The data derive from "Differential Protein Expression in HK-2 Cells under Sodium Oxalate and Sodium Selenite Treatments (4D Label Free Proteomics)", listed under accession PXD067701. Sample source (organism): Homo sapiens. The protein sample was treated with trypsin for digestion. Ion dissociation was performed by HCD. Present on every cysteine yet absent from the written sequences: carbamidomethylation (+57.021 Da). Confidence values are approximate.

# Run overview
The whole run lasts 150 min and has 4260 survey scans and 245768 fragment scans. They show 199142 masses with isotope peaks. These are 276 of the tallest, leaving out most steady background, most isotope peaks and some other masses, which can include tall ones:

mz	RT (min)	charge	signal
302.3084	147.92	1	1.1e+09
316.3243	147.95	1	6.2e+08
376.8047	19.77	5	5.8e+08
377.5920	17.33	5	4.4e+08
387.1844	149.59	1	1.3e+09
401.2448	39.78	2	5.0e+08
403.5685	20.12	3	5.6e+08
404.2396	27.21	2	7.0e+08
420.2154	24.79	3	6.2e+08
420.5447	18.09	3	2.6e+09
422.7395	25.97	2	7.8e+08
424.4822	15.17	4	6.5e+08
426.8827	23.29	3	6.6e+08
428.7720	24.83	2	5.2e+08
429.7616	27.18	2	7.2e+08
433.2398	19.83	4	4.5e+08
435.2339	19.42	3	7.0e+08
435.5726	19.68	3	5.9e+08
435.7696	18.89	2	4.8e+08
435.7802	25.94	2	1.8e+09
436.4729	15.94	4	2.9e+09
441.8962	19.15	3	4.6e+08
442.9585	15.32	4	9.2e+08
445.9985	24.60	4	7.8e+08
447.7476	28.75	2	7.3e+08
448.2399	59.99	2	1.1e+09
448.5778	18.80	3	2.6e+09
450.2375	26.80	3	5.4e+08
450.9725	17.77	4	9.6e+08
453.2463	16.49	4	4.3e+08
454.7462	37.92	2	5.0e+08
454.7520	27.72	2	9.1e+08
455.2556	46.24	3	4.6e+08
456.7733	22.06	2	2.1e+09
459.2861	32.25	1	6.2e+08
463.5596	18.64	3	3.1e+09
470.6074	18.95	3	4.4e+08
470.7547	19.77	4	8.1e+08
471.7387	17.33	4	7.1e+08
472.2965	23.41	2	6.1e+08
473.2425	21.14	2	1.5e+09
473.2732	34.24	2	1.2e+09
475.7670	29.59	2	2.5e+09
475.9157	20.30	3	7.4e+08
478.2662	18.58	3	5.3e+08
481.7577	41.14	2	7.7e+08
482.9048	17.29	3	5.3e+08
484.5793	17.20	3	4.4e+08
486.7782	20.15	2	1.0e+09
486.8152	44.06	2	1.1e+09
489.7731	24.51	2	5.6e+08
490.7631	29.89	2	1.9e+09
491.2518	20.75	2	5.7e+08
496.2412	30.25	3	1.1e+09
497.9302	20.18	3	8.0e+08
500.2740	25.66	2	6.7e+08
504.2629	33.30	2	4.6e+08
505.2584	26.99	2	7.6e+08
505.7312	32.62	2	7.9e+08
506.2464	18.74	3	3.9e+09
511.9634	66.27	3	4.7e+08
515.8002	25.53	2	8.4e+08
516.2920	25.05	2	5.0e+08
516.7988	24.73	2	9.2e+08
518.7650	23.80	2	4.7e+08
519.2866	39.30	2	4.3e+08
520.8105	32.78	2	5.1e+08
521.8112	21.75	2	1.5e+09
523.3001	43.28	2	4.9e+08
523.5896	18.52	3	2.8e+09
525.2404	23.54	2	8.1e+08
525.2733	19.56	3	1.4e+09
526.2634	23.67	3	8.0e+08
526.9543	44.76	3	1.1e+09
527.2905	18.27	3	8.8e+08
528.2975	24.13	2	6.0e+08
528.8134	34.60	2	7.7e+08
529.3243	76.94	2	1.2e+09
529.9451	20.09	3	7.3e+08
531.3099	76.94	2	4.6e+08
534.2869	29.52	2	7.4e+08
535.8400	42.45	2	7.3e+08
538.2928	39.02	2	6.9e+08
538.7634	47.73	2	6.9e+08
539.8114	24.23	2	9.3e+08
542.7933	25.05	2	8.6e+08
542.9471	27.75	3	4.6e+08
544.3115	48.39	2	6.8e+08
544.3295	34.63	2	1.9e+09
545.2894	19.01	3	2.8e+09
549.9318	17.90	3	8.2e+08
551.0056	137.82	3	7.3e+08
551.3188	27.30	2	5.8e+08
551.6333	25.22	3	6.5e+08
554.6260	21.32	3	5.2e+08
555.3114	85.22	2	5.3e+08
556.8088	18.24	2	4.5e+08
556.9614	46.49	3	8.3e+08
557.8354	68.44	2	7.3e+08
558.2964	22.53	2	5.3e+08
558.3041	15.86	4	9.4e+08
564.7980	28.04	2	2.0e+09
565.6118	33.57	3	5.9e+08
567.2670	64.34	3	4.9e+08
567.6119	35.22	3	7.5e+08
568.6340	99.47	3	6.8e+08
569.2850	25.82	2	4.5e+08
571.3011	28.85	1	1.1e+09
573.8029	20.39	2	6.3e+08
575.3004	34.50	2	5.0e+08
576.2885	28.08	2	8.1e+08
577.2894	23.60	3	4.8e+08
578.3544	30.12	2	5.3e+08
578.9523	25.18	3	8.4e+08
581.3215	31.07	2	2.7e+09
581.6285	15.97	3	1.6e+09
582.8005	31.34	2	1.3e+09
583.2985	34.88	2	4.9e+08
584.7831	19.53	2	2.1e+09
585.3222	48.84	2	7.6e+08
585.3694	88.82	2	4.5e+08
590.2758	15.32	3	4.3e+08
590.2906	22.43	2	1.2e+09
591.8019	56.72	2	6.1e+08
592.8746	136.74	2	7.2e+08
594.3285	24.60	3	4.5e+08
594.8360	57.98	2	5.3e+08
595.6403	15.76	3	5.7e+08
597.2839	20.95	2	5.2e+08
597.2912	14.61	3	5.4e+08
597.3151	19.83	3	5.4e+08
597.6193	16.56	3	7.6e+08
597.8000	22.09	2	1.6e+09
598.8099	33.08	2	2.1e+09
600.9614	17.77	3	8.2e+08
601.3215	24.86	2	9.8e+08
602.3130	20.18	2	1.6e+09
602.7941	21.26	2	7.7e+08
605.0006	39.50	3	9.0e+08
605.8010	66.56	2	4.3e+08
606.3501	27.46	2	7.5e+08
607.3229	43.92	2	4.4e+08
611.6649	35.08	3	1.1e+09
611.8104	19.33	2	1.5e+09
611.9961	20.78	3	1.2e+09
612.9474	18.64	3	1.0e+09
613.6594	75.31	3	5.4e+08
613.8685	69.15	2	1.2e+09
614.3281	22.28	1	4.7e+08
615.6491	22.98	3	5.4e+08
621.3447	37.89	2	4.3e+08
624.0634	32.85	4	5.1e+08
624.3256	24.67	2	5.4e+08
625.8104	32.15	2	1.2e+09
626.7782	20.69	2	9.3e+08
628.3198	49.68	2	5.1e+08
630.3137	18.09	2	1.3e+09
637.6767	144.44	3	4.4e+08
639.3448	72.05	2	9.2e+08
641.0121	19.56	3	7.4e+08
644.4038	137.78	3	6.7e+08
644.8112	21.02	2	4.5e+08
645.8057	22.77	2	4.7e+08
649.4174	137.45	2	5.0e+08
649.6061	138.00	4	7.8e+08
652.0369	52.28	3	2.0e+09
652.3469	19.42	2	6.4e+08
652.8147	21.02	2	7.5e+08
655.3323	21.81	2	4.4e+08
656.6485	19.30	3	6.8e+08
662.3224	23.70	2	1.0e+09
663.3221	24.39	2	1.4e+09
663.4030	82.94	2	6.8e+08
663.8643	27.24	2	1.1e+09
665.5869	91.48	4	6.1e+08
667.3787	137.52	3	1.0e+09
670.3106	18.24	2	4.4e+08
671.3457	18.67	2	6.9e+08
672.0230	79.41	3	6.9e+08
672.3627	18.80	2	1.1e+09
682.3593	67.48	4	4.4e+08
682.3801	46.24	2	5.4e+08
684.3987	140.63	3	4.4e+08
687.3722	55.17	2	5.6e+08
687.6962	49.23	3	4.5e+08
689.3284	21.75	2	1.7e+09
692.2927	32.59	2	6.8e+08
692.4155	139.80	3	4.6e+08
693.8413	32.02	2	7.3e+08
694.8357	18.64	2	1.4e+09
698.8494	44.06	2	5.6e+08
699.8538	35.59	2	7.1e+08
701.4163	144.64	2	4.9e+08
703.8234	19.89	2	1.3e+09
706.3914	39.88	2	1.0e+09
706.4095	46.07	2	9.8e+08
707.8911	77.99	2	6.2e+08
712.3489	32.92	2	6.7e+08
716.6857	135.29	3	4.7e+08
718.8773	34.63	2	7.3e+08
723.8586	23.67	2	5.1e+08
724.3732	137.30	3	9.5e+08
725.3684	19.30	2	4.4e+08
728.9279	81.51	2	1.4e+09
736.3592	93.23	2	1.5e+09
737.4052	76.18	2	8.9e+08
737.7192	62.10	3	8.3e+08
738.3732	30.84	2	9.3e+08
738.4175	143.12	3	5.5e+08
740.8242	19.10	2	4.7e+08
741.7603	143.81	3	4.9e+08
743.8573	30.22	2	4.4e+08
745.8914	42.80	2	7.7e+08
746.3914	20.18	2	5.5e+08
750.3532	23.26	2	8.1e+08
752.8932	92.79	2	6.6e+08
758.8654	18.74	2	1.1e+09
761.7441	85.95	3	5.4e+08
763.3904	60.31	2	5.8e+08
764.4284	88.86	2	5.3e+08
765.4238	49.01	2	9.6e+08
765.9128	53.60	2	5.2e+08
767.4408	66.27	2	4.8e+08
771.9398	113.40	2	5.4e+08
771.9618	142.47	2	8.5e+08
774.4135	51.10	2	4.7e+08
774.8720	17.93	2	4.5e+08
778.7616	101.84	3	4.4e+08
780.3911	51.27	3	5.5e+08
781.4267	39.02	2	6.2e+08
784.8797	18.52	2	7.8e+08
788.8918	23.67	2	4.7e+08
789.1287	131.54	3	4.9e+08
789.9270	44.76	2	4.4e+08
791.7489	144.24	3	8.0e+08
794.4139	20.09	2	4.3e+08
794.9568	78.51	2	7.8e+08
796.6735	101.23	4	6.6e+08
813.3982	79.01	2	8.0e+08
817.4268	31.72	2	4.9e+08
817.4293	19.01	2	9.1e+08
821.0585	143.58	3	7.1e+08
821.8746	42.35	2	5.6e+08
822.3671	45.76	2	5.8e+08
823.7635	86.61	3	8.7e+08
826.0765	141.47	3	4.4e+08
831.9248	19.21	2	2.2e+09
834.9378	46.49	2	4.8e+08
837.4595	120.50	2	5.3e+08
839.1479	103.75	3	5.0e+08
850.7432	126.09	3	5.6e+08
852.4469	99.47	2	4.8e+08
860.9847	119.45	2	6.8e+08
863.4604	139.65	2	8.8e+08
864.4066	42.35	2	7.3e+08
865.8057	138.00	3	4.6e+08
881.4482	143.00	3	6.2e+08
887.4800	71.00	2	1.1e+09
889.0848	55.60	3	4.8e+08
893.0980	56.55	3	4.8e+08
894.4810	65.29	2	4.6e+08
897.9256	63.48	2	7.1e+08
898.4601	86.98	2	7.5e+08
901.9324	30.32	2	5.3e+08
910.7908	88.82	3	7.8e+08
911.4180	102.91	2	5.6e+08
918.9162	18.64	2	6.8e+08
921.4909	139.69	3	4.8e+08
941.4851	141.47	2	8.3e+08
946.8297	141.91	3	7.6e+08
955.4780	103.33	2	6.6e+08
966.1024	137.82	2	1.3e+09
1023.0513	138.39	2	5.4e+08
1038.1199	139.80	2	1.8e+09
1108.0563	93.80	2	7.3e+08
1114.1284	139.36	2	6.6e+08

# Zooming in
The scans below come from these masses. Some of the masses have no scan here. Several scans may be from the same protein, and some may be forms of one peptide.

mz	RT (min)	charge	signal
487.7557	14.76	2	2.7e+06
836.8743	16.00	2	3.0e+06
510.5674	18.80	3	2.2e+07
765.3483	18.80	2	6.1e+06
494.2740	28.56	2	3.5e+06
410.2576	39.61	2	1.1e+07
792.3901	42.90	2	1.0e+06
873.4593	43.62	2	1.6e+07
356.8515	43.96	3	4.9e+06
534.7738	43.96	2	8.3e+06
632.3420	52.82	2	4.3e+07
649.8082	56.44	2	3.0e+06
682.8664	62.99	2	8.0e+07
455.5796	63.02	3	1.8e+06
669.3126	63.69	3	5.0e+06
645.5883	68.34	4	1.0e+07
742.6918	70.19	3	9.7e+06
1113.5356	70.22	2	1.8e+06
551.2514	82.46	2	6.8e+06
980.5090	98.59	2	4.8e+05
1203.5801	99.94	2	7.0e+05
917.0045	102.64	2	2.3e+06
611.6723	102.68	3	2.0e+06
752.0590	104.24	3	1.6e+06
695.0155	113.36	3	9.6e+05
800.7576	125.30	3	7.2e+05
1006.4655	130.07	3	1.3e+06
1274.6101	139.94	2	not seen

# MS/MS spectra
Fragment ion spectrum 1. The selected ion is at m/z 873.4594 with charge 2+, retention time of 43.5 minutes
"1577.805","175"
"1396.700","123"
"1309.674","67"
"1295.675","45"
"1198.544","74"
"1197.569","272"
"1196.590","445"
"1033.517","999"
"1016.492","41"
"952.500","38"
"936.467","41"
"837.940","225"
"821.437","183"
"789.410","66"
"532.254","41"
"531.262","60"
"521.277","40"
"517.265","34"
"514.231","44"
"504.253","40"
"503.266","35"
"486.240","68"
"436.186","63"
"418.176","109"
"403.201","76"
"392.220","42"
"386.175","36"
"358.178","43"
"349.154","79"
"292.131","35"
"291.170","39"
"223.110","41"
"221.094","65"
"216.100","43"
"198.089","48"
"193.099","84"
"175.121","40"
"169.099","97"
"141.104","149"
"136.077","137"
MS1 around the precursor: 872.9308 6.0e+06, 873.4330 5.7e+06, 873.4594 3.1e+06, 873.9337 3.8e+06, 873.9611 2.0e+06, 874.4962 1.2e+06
Annotated peaks:
imm(Y): 136.077
a2: 141.104
b2: 169.099
y3: 291.170
y4: 392.220
b10-NH3²⁺: 531.262
y14²⁺: 789.410
y15²⁺: 837.940
y8: 952.500
y11: 1295.675
y14: 1577.805
Best match: APPNATLEHFYLTSGK (90%)

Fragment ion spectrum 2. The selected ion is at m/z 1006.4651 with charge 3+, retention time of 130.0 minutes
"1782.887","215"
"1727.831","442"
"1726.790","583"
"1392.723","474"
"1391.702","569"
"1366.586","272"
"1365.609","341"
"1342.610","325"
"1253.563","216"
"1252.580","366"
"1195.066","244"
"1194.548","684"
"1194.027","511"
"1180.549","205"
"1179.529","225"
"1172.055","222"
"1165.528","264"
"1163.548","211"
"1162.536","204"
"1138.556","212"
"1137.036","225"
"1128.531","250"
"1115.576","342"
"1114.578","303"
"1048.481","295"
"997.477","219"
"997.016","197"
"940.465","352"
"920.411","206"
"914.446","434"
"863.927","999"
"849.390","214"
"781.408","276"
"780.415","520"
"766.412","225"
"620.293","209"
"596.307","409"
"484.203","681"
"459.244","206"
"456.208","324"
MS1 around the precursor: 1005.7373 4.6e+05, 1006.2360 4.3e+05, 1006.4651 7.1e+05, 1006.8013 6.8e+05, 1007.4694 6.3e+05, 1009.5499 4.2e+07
Annotated peaks:
a3: 456.208
y3: 459.244
b3: 484.203
y4: 596.307
y6: 766.412
y14²⁺: 863.927
y15²⁺: 914.446
y19-NH3²⁺: 1128.531
y19²⁺: 1137.036
y9: 1138.556
y20²⁺: 1165.528
y21²⁺: 1194.027
y10: 1252.580
Best match: (pyro)-QWWFGGGCDLTPTYLNQEDAVHFHR (90%)

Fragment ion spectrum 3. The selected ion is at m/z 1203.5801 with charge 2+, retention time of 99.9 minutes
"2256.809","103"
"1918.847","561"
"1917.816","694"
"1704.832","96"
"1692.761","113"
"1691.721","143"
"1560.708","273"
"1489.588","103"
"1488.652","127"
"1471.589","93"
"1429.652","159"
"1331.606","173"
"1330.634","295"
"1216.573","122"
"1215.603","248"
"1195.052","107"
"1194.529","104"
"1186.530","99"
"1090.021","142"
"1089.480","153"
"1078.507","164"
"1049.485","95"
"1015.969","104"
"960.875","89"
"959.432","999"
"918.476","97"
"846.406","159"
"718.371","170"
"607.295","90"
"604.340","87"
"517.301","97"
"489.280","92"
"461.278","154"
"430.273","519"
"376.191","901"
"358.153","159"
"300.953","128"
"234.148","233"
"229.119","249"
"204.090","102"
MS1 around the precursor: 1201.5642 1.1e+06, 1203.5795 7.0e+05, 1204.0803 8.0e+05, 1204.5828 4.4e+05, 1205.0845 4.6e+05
Annotated peaks:
b2: 229.119
y2: 234.148
b3: 376.191
y4: 430.273
a4: 461.278
b4: 489.280
y5: 517.301
y6: 604.340
y7: 718.371
b7: 846.406
y9: 918.476
y17²⁺: 959.432
y18²⁺: 1015.969
y10: 1078.507
precursor-NH3²⁺: 1195.052
y13: 1429.652
b12: 1488.652
y14: 1560.708
y17: 1917.816
Best match: LDFLPEMMVDHCSLNSSPVSK (99%)

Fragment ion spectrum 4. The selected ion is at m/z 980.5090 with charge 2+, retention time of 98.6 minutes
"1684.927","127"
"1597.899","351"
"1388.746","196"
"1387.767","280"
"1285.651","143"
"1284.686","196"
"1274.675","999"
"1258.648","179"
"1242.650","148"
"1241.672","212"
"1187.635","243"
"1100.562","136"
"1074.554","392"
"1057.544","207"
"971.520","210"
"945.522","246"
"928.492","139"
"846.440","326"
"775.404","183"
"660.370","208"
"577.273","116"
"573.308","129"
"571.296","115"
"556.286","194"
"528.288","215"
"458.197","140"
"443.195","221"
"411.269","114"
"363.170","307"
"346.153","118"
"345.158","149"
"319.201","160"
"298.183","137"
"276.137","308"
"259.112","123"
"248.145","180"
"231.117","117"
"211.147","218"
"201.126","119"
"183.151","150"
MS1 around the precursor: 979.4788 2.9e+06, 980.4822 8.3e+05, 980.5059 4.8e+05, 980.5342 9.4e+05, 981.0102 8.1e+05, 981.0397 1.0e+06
Annotated peaks: none made
Best match: unidentified

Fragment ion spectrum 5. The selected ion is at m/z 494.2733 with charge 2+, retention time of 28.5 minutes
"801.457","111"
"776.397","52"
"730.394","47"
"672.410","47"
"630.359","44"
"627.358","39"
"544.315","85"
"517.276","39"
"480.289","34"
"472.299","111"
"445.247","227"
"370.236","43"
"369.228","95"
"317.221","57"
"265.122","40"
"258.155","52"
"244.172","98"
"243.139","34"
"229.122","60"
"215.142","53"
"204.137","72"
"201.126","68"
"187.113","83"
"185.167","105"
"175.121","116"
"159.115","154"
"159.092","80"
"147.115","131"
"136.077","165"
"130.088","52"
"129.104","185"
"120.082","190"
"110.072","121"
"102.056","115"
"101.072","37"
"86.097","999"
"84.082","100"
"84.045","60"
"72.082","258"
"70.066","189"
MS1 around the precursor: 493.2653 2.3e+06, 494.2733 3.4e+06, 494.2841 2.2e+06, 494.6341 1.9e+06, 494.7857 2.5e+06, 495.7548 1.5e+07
Annotated peaks:
imm(P): 70.066
imm(V): 72.082
imm(K-NH3): 84.082
imm(L/I): 86.097
y1-H2O: 129.104
y1-NH3: 130.088
y1: 147.115
imm(W): 159.092
y4: 445.247
y5: 544.315
y6: 730.394
Best match: SGLWVPNSK (75%) or something unlisted (25%)

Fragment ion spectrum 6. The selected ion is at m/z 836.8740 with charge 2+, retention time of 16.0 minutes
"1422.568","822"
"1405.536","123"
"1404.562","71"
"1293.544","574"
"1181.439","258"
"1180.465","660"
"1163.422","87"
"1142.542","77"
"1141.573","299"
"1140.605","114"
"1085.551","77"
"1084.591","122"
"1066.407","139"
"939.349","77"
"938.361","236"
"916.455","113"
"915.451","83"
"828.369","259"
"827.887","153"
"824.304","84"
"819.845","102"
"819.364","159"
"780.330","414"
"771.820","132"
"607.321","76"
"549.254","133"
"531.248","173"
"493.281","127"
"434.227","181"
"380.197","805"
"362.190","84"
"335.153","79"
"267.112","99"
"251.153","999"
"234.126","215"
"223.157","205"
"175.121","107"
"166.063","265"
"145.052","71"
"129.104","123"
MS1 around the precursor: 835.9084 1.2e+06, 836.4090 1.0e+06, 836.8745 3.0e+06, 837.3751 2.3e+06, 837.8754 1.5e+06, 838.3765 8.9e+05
Annotated peaks:
y1: 175.121
a2: 223.157
b2: 251.153
int. HE: 267.112
y2: 335.153
b3-H2O: 362.190
b3: 380.197
y3: 434.227
b4: 493.281
y4-H2O: 531.248
y4: 549.254
b5: 607.321
y12-NH3²⁺: 771.820
y12²⁺: 780.330
y6: 824.304
precursor-NH3²⁺: 828.369
y7: 938.361
y8: 1066.407
y9-NH3: 1163.422
y9: 1180.465
y10: 1293.544
y11-H2O: 1404.562
y11-NH3: 1405.536
y11: 1422.568
Best match: LHEINQNCDDVCR (99%)

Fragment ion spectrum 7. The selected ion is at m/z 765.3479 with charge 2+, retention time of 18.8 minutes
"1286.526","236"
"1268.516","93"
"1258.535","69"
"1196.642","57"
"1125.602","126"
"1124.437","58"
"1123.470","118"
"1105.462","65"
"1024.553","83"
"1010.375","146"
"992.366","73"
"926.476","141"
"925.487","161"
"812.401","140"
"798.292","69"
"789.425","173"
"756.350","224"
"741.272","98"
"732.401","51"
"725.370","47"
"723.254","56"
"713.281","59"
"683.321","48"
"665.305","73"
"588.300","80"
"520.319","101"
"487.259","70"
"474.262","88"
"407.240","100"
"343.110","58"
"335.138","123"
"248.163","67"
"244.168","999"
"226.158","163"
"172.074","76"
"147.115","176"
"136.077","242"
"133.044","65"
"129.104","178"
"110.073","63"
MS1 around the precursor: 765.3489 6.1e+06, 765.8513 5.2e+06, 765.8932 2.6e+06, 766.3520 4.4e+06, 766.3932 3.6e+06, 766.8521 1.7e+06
Annotated peaks:
imm(H): 110.073
y1-H2O: 129.104
imm(C(cam)): 133.044
imm(Y): 136.077
y1: 147.115
y2-H2O: 226.158
y2: 244.168
b3-H2O: 343.110
y4: 520.319
y11²⁺: 665.305
a6: 713.281
b6-H2O: 723.254
y6: 732.401
b6: 741.272
y7: 789.425
b7: 798.292
y8: 926.476
b9-H2O: 992.366
b9: 1010.375
b10: 1123.470
a11: 1258.535
b11-H2O: 1268.516
b11: 1286.526
Best match: EACDQHGPDLYPK (99%)

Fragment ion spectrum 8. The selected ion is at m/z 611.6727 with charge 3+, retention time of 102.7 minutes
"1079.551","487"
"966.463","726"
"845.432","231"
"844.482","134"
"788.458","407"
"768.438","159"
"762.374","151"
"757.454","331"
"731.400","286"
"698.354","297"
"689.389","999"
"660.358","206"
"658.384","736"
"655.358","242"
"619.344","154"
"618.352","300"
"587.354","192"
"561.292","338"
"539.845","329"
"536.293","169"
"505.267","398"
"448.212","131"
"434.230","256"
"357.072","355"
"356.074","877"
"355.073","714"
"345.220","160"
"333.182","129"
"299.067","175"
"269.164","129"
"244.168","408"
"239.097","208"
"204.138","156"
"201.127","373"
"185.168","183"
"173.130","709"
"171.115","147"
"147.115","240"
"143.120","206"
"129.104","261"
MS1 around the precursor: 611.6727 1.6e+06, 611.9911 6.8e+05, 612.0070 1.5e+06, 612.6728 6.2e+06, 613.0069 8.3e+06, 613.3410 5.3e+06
Annotated peaks:
y1-H2O: 129.104
y1: 147.115
a2: 173.130
b2: 201.127
y3: 333.182
y4: 434.230
y5: 505.267
y6: 618.352
y7: 689.389
int. PK(carb)TVDN: 698.354
y8: 788.458
Best match: TVPK(carb)TVDNFVALATGEK (90%)

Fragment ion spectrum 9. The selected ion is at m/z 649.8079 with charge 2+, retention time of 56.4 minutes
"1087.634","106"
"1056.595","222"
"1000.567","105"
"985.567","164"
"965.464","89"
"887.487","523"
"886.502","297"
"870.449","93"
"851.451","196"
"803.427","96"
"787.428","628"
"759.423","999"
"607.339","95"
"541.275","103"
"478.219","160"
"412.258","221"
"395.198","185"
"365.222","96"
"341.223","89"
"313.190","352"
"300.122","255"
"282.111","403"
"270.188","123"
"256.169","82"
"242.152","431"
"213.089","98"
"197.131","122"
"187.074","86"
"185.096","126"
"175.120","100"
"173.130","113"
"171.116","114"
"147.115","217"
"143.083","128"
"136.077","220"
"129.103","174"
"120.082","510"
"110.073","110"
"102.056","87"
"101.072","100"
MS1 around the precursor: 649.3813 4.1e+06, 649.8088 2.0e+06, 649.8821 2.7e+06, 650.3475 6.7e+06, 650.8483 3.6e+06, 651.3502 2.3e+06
Annotated peaks:
a1: 102.056
imm(F): 120.082
y1-H2O: 129.103
y1: 147.115
b2: 187.074
y3: 365.222
y8: 965.464
Best match: EGFNDELEAFK (75%) or something unlisted (25%)

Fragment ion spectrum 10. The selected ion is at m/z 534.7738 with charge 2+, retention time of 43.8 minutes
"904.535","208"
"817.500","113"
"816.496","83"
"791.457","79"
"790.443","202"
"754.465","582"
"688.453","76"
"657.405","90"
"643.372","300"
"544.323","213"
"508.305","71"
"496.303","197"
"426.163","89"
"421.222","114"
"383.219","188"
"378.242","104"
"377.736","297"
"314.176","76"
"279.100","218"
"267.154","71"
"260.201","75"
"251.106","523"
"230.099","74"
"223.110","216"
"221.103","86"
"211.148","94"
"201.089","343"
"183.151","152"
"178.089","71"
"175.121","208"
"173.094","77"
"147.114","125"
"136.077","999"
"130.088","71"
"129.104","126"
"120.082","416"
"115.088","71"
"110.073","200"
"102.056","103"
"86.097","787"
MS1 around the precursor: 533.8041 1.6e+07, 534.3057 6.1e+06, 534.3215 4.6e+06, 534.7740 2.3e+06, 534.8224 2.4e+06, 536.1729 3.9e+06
Annotated peaks:
imm(L/I): 86.097
imm(H): 110.073
imm(F): 120.082
imm(Y): 136.077
y1: 175.121
a2: 251.106
b2: 279.100
y3: 383.219
y4: 496.303
y5: 643.372
y6: 790.443
Best match: DYFFIAHR (99%)

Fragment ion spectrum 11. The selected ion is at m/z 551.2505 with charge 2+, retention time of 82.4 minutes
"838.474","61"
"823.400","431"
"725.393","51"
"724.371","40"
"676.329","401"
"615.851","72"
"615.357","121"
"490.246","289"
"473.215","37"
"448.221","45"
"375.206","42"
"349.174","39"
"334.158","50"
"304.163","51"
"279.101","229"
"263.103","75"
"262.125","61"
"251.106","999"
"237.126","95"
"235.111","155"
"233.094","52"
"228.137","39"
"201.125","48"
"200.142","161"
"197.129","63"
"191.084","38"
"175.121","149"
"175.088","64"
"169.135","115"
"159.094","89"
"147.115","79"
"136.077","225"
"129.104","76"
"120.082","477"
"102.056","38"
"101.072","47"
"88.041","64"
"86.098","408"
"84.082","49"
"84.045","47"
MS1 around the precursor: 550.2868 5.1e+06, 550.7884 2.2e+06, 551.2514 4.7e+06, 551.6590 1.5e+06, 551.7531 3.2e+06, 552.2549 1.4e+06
Annotated peaks:
imm(E-H2O): 84.045
a1: 88.041
imm(E): 102.056
imm(F): 120.082
imm(Y): 136.077
imm(W): 159.094
y1: 175.121
a2: 251.106
b2: 279.101
y2: 304.163
int. FW: 334.158
y3-NH3: 473.215
y3: 490.246
y4: 676.329
y5: 823.400
Best match: DYFWWER (99%)

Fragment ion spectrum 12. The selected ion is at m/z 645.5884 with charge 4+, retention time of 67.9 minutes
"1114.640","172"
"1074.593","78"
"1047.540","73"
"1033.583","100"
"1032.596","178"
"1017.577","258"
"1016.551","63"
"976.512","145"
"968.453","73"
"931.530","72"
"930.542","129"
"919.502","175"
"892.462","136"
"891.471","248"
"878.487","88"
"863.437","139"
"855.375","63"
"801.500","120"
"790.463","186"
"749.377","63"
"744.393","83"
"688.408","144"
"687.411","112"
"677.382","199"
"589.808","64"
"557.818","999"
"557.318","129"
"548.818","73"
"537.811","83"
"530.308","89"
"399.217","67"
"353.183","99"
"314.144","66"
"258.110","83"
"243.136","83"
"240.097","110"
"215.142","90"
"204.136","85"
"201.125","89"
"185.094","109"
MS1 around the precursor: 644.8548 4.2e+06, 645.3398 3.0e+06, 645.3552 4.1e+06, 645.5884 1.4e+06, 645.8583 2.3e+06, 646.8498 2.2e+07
Annotated peaks: none made
Best match: unassigned

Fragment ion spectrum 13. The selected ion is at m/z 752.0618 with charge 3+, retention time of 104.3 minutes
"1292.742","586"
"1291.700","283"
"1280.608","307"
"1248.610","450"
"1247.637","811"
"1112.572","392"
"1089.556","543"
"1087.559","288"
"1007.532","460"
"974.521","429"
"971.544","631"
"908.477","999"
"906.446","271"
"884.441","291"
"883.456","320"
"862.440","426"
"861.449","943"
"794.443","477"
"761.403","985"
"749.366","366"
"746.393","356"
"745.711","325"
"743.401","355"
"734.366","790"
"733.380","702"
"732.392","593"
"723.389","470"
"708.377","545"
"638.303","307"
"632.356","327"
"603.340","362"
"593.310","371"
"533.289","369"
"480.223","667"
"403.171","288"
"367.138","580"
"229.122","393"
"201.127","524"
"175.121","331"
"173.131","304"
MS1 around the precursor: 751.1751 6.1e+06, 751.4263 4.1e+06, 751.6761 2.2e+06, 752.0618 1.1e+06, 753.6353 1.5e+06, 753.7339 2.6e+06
Annotated peaks:
y1: 175.121
b5: 533.289
y5: 603.340
b6: 632.356
y6: 732.392
b7-H2O: 743.401
precursor-NH3³⁺: 746.393
b7: 761.403
y15²⁺: 861.449
b8: 908.477
y8: 974.521
b9: 1007.532
y9: 1089.556
y11: 1247.637
b12: 1280.608
Best match: HGPIQVEFVSADLEEDIISR (99%)

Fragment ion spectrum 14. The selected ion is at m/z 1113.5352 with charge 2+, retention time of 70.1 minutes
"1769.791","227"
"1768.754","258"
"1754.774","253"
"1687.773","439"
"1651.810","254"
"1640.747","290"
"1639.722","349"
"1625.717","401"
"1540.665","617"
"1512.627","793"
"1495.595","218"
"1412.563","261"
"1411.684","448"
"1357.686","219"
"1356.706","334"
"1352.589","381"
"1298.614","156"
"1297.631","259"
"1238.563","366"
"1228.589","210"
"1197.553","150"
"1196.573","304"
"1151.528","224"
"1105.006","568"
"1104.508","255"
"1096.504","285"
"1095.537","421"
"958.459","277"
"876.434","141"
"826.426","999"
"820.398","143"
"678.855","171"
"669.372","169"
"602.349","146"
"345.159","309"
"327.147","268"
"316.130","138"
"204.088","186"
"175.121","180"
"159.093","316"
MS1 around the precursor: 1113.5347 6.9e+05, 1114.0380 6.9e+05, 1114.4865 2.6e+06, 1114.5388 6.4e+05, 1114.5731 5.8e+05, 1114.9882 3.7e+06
Annotated peaks:
imm(W): 159.093
y1: 175.121
b3-H2O: 327.147
b3: 345.159
y5: 669.372
y13²⁺: 820.398
y7: 958.459
precursor-H2O²⁺: 1104.508
precursor-NH3²⁺: 1105.006
y9: 1196.573
y10: 1297.631
y12: 1540.665
y13: 1639.722
Best match: WGTIEVENTTHCEFAYLR (90%)

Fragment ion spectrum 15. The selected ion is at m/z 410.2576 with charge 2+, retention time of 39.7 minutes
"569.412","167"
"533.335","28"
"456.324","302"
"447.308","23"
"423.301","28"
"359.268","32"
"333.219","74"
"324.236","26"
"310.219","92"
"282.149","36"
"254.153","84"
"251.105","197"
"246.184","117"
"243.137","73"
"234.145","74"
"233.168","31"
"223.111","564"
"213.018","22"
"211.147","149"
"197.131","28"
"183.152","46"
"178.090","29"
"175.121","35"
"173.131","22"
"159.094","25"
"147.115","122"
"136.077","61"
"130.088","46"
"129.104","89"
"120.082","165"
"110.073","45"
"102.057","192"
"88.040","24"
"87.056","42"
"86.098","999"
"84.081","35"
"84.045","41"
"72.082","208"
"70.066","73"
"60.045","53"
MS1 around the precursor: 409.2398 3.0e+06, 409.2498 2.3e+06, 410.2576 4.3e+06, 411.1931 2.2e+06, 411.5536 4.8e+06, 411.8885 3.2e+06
Annotated peaks:
a1: 60.045
imm(P): 70.066
imm(V): 72.082
imm(K-NH3): 84.081
imm(L/I): 86.098
y1-H2O: 129.104
y1-NH3: 130.088
imm(Y): 136.077
y1: 147.115
int. IP-CO: 183.152
int. IP: 211.147
a2: 223.111
y2: 246.184
b2: 251.105
int. PLV: 310.219
y3: 359.268
int. IPLV: 423.301
y4: 456.324
y5: 569.412
Best match: SYIPLVK (99%)

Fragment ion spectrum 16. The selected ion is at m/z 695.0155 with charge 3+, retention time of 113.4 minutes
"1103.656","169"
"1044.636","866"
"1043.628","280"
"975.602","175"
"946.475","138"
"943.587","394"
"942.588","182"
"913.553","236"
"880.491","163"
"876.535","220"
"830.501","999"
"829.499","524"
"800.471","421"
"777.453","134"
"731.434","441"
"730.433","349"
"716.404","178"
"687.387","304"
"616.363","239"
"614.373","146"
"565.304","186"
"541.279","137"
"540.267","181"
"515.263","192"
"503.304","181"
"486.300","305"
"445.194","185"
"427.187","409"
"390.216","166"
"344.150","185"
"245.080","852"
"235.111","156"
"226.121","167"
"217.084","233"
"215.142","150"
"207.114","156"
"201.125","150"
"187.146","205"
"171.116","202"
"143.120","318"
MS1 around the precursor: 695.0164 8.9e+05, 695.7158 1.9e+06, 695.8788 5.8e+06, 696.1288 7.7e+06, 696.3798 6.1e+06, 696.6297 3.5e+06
Annotated peaks:
y7²⁺: 390.216
y5: 565.304
y8: 880.491
Best match: FADNTFSGSYITTIGVDFK (60%) or something unlisted (40%)

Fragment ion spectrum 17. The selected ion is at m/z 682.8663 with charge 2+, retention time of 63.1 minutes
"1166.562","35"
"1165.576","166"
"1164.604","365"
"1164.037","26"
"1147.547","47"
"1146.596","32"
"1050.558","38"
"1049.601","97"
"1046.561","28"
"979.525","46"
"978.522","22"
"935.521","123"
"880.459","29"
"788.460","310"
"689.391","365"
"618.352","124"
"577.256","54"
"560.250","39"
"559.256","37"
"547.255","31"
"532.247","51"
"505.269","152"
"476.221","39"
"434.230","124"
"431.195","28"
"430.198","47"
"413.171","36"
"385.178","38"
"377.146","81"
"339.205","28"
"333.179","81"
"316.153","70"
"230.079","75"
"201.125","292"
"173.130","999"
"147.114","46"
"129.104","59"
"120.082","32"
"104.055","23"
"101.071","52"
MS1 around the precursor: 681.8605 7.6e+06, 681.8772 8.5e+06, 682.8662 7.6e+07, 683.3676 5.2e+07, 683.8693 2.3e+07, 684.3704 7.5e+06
Compared with scan 8, the neutral mass is about 468.28 Da lighter. The peaks in common include that scan's b2, y1, y3, y4, y5, y6, y7 and y8.
Annotated peaks:
imm(F): 120.082
y1-H2O: 129.104
y1: 147.114
a2: 173.130
b2: 201.125
int. DN: 230.079
b3: 316.153
y3: 333.179
b4-NH3: 413.171
b4: 430.198
y4: 434.230
int. VDNF: 476.221
y5: 505.269
b5-H2O: 559.256
y6: 618.352
y7: 689.391
y8: 788.460
y9: 935.521
y11-H2O: 1146.596
y11: 1164.604
Best match: TVDNFVALATGEK (99%)

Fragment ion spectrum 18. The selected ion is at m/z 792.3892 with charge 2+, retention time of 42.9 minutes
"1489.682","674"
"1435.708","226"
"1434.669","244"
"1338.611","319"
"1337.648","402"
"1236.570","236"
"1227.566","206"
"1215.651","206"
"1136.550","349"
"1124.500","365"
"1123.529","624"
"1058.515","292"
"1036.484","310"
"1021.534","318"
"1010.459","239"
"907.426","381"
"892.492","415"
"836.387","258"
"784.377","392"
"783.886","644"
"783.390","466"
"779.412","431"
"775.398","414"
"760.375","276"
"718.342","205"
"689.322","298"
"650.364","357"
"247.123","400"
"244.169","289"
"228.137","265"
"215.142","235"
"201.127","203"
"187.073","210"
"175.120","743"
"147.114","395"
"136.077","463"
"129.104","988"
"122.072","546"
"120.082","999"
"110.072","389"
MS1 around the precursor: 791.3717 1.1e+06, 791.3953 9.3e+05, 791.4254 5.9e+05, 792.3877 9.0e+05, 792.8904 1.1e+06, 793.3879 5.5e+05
Annotated peaks:
imm(F): 120.082
y1: 175.120
b2: 187.073
y5: 650.364
y6: 779.412
y7: 892.492
y8: 1021.534
y9: 1136.550
Best match: EGFNDELEAFKER (90%)

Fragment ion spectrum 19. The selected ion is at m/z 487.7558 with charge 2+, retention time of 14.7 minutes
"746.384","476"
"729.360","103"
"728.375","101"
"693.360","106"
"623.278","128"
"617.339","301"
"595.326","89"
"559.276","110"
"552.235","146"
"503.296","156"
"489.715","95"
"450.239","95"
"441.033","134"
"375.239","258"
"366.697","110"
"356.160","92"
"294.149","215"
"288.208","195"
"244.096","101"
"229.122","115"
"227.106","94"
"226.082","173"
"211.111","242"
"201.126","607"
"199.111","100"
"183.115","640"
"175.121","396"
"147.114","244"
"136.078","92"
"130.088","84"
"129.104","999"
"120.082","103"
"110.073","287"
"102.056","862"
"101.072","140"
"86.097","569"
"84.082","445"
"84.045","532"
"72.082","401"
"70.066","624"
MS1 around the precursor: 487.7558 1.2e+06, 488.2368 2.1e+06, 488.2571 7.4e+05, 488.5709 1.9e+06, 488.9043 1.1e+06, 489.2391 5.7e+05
Annotated peaks:
imm(V): 72.082
imm(E-H2O): 84.045
imm(L/I): 86.097
imm(Q): 101.072
a1: 102.056
y1: 175.121
a2: 201.126
b2-H2O: 211.111
int. EN-H2O: 226.082
b2: 229.122
int. EN: 244.096
y2: 288.208
y3: 375.239
y4: 503.296
y5: 617.339
y6-H2O: 728.375
y6-NH3: 729.360
y6: 746.384
Best match: EVENQSLR (99%)

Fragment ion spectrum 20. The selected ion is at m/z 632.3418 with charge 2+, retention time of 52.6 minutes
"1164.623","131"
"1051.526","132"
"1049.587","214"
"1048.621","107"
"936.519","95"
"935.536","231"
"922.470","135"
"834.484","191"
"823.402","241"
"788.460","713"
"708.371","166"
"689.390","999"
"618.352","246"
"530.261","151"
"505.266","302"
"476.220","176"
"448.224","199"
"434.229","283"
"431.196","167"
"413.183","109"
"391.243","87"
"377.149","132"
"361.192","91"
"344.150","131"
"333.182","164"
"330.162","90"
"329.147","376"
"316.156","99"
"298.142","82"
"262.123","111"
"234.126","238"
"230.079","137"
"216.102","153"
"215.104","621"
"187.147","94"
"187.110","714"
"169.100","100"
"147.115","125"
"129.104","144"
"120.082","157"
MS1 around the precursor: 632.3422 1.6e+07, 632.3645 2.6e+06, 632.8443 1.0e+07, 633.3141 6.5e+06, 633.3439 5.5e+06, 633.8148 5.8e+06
Against scan 17, the neutral mass is about 101.05 Da lighter. Shared peaks include scan 17's y1, y3, y4, y5, y6, y7, y8 and y9. Shifted by that mass: scan 17's b3 to 215.104 (b2 here), b4 to 329.147 (b3 here).
Annotated peaks:
imm(F): 120.082
y1-H2O: 129.104
y1: 147.115
a2: 187.110
b2: 215.104
int. DN: 230.079
int. NF-CO: 234.126
int. NF: 262.123
y3-NH3: 316.156
b3: 329.147
y3: 333.182
int. NFV: 361.192
int. DNF: 377.149
y4: 434.229
a4: 448.224
b4: 476.220
y5: 505.266
y6: 618.352
y7: 689.390
y8: 788.460
y9: 935.536
y10: 1049.587
Best match: VDNFVALATGEK (99%)

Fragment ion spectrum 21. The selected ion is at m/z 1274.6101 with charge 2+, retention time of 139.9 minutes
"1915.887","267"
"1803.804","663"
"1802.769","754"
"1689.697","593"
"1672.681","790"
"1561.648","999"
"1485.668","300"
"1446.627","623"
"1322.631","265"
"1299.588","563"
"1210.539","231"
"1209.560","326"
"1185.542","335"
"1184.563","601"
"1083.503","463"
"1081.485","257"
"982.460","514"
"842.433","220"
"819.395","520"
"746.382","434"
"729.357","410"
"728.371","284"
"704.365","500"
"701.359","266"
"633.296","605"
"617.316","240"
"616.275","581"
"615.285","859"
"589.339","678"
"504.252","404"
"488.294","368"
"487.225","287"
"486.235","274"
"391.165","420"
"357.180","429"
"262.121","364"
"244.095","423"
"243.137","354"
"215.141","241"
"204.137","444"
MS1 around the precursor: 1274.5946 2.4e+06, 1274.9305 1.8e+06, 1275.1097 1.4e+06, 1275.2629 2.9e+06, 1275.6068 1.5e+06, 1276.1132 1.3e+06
Annotated peaks: none made
Best match: no reliable match

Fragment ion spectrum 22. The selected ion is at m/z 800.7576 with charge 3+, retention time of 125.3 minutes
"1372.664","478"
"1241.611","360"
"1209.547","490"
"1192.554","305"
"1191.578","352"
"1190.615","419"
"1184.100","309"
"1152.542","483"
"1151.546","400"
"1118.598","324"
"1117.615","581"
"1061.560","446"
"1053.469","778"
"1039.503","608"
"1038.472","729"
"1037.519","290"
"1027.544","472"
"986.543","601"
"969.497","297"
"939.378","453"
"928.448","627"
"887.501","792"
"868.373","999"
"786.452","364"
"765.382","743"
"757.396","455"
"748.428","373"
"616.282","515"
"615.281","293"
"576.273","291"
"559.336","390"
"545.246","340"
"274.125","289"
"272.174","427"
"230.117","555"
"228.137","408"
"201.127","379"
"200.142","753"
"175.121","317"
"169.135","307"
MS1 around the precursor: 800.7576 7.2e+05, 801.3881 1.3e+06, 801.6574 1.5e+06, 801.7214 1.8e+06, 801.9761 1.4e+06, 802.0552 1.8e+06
Annotated peaks:
y1: 175.121
b10-H2O²⁺: 576.273
y7: 786.452
y8: 887.501
b9-H2O: 1038.472
y10: 1117.615
b10-H2O: 1151.546
b10-NH3: 1152.542
Best match: MVWHENTASIIMVTNLVEVGR via the M+1 peak (90%)

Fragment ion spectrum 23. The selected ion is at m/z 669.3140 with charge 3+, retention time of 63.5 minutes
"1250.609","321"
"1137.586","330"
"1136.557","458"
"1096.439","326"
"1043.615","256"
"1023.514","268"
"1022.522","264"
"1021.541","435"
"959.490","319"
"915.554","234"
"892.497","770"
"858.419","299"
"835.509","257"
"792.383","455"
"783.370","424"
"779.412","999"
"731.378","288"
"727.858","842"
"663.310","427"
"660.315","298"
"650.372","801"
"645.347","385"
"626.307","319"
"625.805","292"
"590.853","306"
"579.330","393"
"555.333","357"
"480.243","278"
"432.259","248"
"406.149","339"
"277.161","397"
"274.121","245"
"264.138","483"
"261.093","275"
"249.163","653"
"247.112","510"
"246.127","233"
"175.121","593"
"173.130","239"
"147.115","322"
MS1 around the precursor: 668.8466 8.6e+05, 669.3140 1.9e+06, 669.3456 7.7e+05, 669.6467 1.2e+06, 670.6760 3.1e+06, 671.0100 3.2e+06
Compared with scan 18, this peptide measures about 422.16 Da heavier. Shared peaks include scan 18's y1, y5, y6, y7, y8 and y9.
Annotated peaks:
y1: 175.121
int. ME: 261.093
a2: 264.138
b2-H2O: 274.121
b3-NH3: 406.149
y3: 432.259
y4: 579.330
y10²⁺: 625.805
y10²⁺+i: 626.307
y5: 650.372
precursor-H2O³⁺: 663.310
y12²⁺: 727.858
y6: 779.412
y13-H2O²⁺: 783.370
y13²⁺: 792.383
y7: 892.497
y8: 1021.541
y9: 1136.557
y10: 1250.609
Best match: QYMEGFNDELEAFKER (99%)

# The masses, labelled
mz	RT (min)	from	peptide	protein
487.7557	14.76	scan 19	EVENQSLR	EEF1D
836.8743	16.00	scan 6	LHEINQNCDDVCR	RAB35
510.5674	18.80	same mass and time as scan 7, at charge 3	EACDQHGPDLYPK	CPOX
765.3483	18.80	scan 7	EACDQHGPDLYPK	CPOX
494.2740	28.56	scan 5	SGLWVPNSK (uncertain)	CDC37, if the peptide is right
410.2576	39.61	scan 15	SYIPLVK	CPOX
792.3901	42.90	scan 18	EGFNDELEAFKER	CDC37
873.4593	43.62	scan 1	APPNATLEHFYLTSGK	CERS2
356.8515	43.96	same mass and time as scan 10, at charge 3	DYFFIAHR	CPOX
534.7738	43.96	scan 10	DYFFIAHR	CPOX
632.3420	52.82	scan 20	VDNFVALATGEK	PPIB
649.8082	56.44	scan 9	EGFNDELEAFK (uncertain)	CDC37, if the peptide is right
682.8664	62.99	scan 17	TVDNFVALATGEK	PPIB
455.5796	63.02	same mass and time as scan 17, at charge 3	TVDNFVALATGEK	PPIB
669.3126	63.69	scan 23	QYMEGFNDELEAFKER	CDC37
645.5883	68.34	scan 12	not assigned	-
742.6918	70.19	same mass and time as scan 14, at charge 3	WGTIEVENTTHCEFAYLR	SEPTIN9
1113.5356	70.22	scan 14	WGTIEVENTTHCEFAYLR	SEPTIN9
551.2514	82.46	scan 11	DYFWWER	CERS2
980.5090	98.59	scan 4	not assigned	-
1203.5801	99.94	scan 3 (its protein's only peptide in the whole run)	LDFLPEMMVDHCSLNSSPVSK	CELF1 (rests on one peptide)
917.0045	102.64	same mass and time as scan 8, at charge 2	TVPK(carb)TVDNFVALATGEK	PPIB
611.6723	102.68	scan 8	TVPK(carb)TVDNFVALATGEK	PPIB
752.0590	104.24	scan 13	HGPIQVEFVSADLEEDIISR	PTPRM
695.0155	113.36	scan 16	FADNTFSGSYITTIGVDFK (uncertain)	RAB35, if the peptide is right
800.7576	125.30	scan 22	MVWHENTASIIMVTNLVEVGR via the M+1 peak	PTPRM
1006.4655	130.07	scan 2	(pyro)-QWWFGGGCDLTPTYLNQEDAVHFHR	CPOX
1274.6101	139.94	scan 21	not assigned	-

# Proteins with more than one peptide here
- Scans 1 and 11: 2 peptides of Ceramide synthase 2 (CERS2, Q96G23). These scans cover residues 7-13 and 78-93 of its 380 residues.
- Scans 2, 7, 10 and 15: 4 peptides of Oxygen-dependent coproporphyrinogen-III oxidase, mitochondrial (CPOX, P36551). These scans cover residues 274-298, 302-314, 321-328 and 364-370 of its 454 residues.
- Scans 8, 17 and 20: 3 peptides of Peptidyl-prolyl cis-trans isomerase B (PPIB, P23284). These scans cover residues 68-84 of its 216 residues.
- Scans 13 and 22: 2 peptides of Receptor-type tyrosine-protein phosphatase mu (PTPRM, P28827). These scans cover residues 985-1005 and 1307-1326 of its 1452 residues.
- Scans 18 and 23: 2 peptides of Hsp90 co-chaperone Cdc37 (CDC37, Q16543). These scans cover residues 247-262 of its 378 residues. Scans 5 and 9 may belong here too.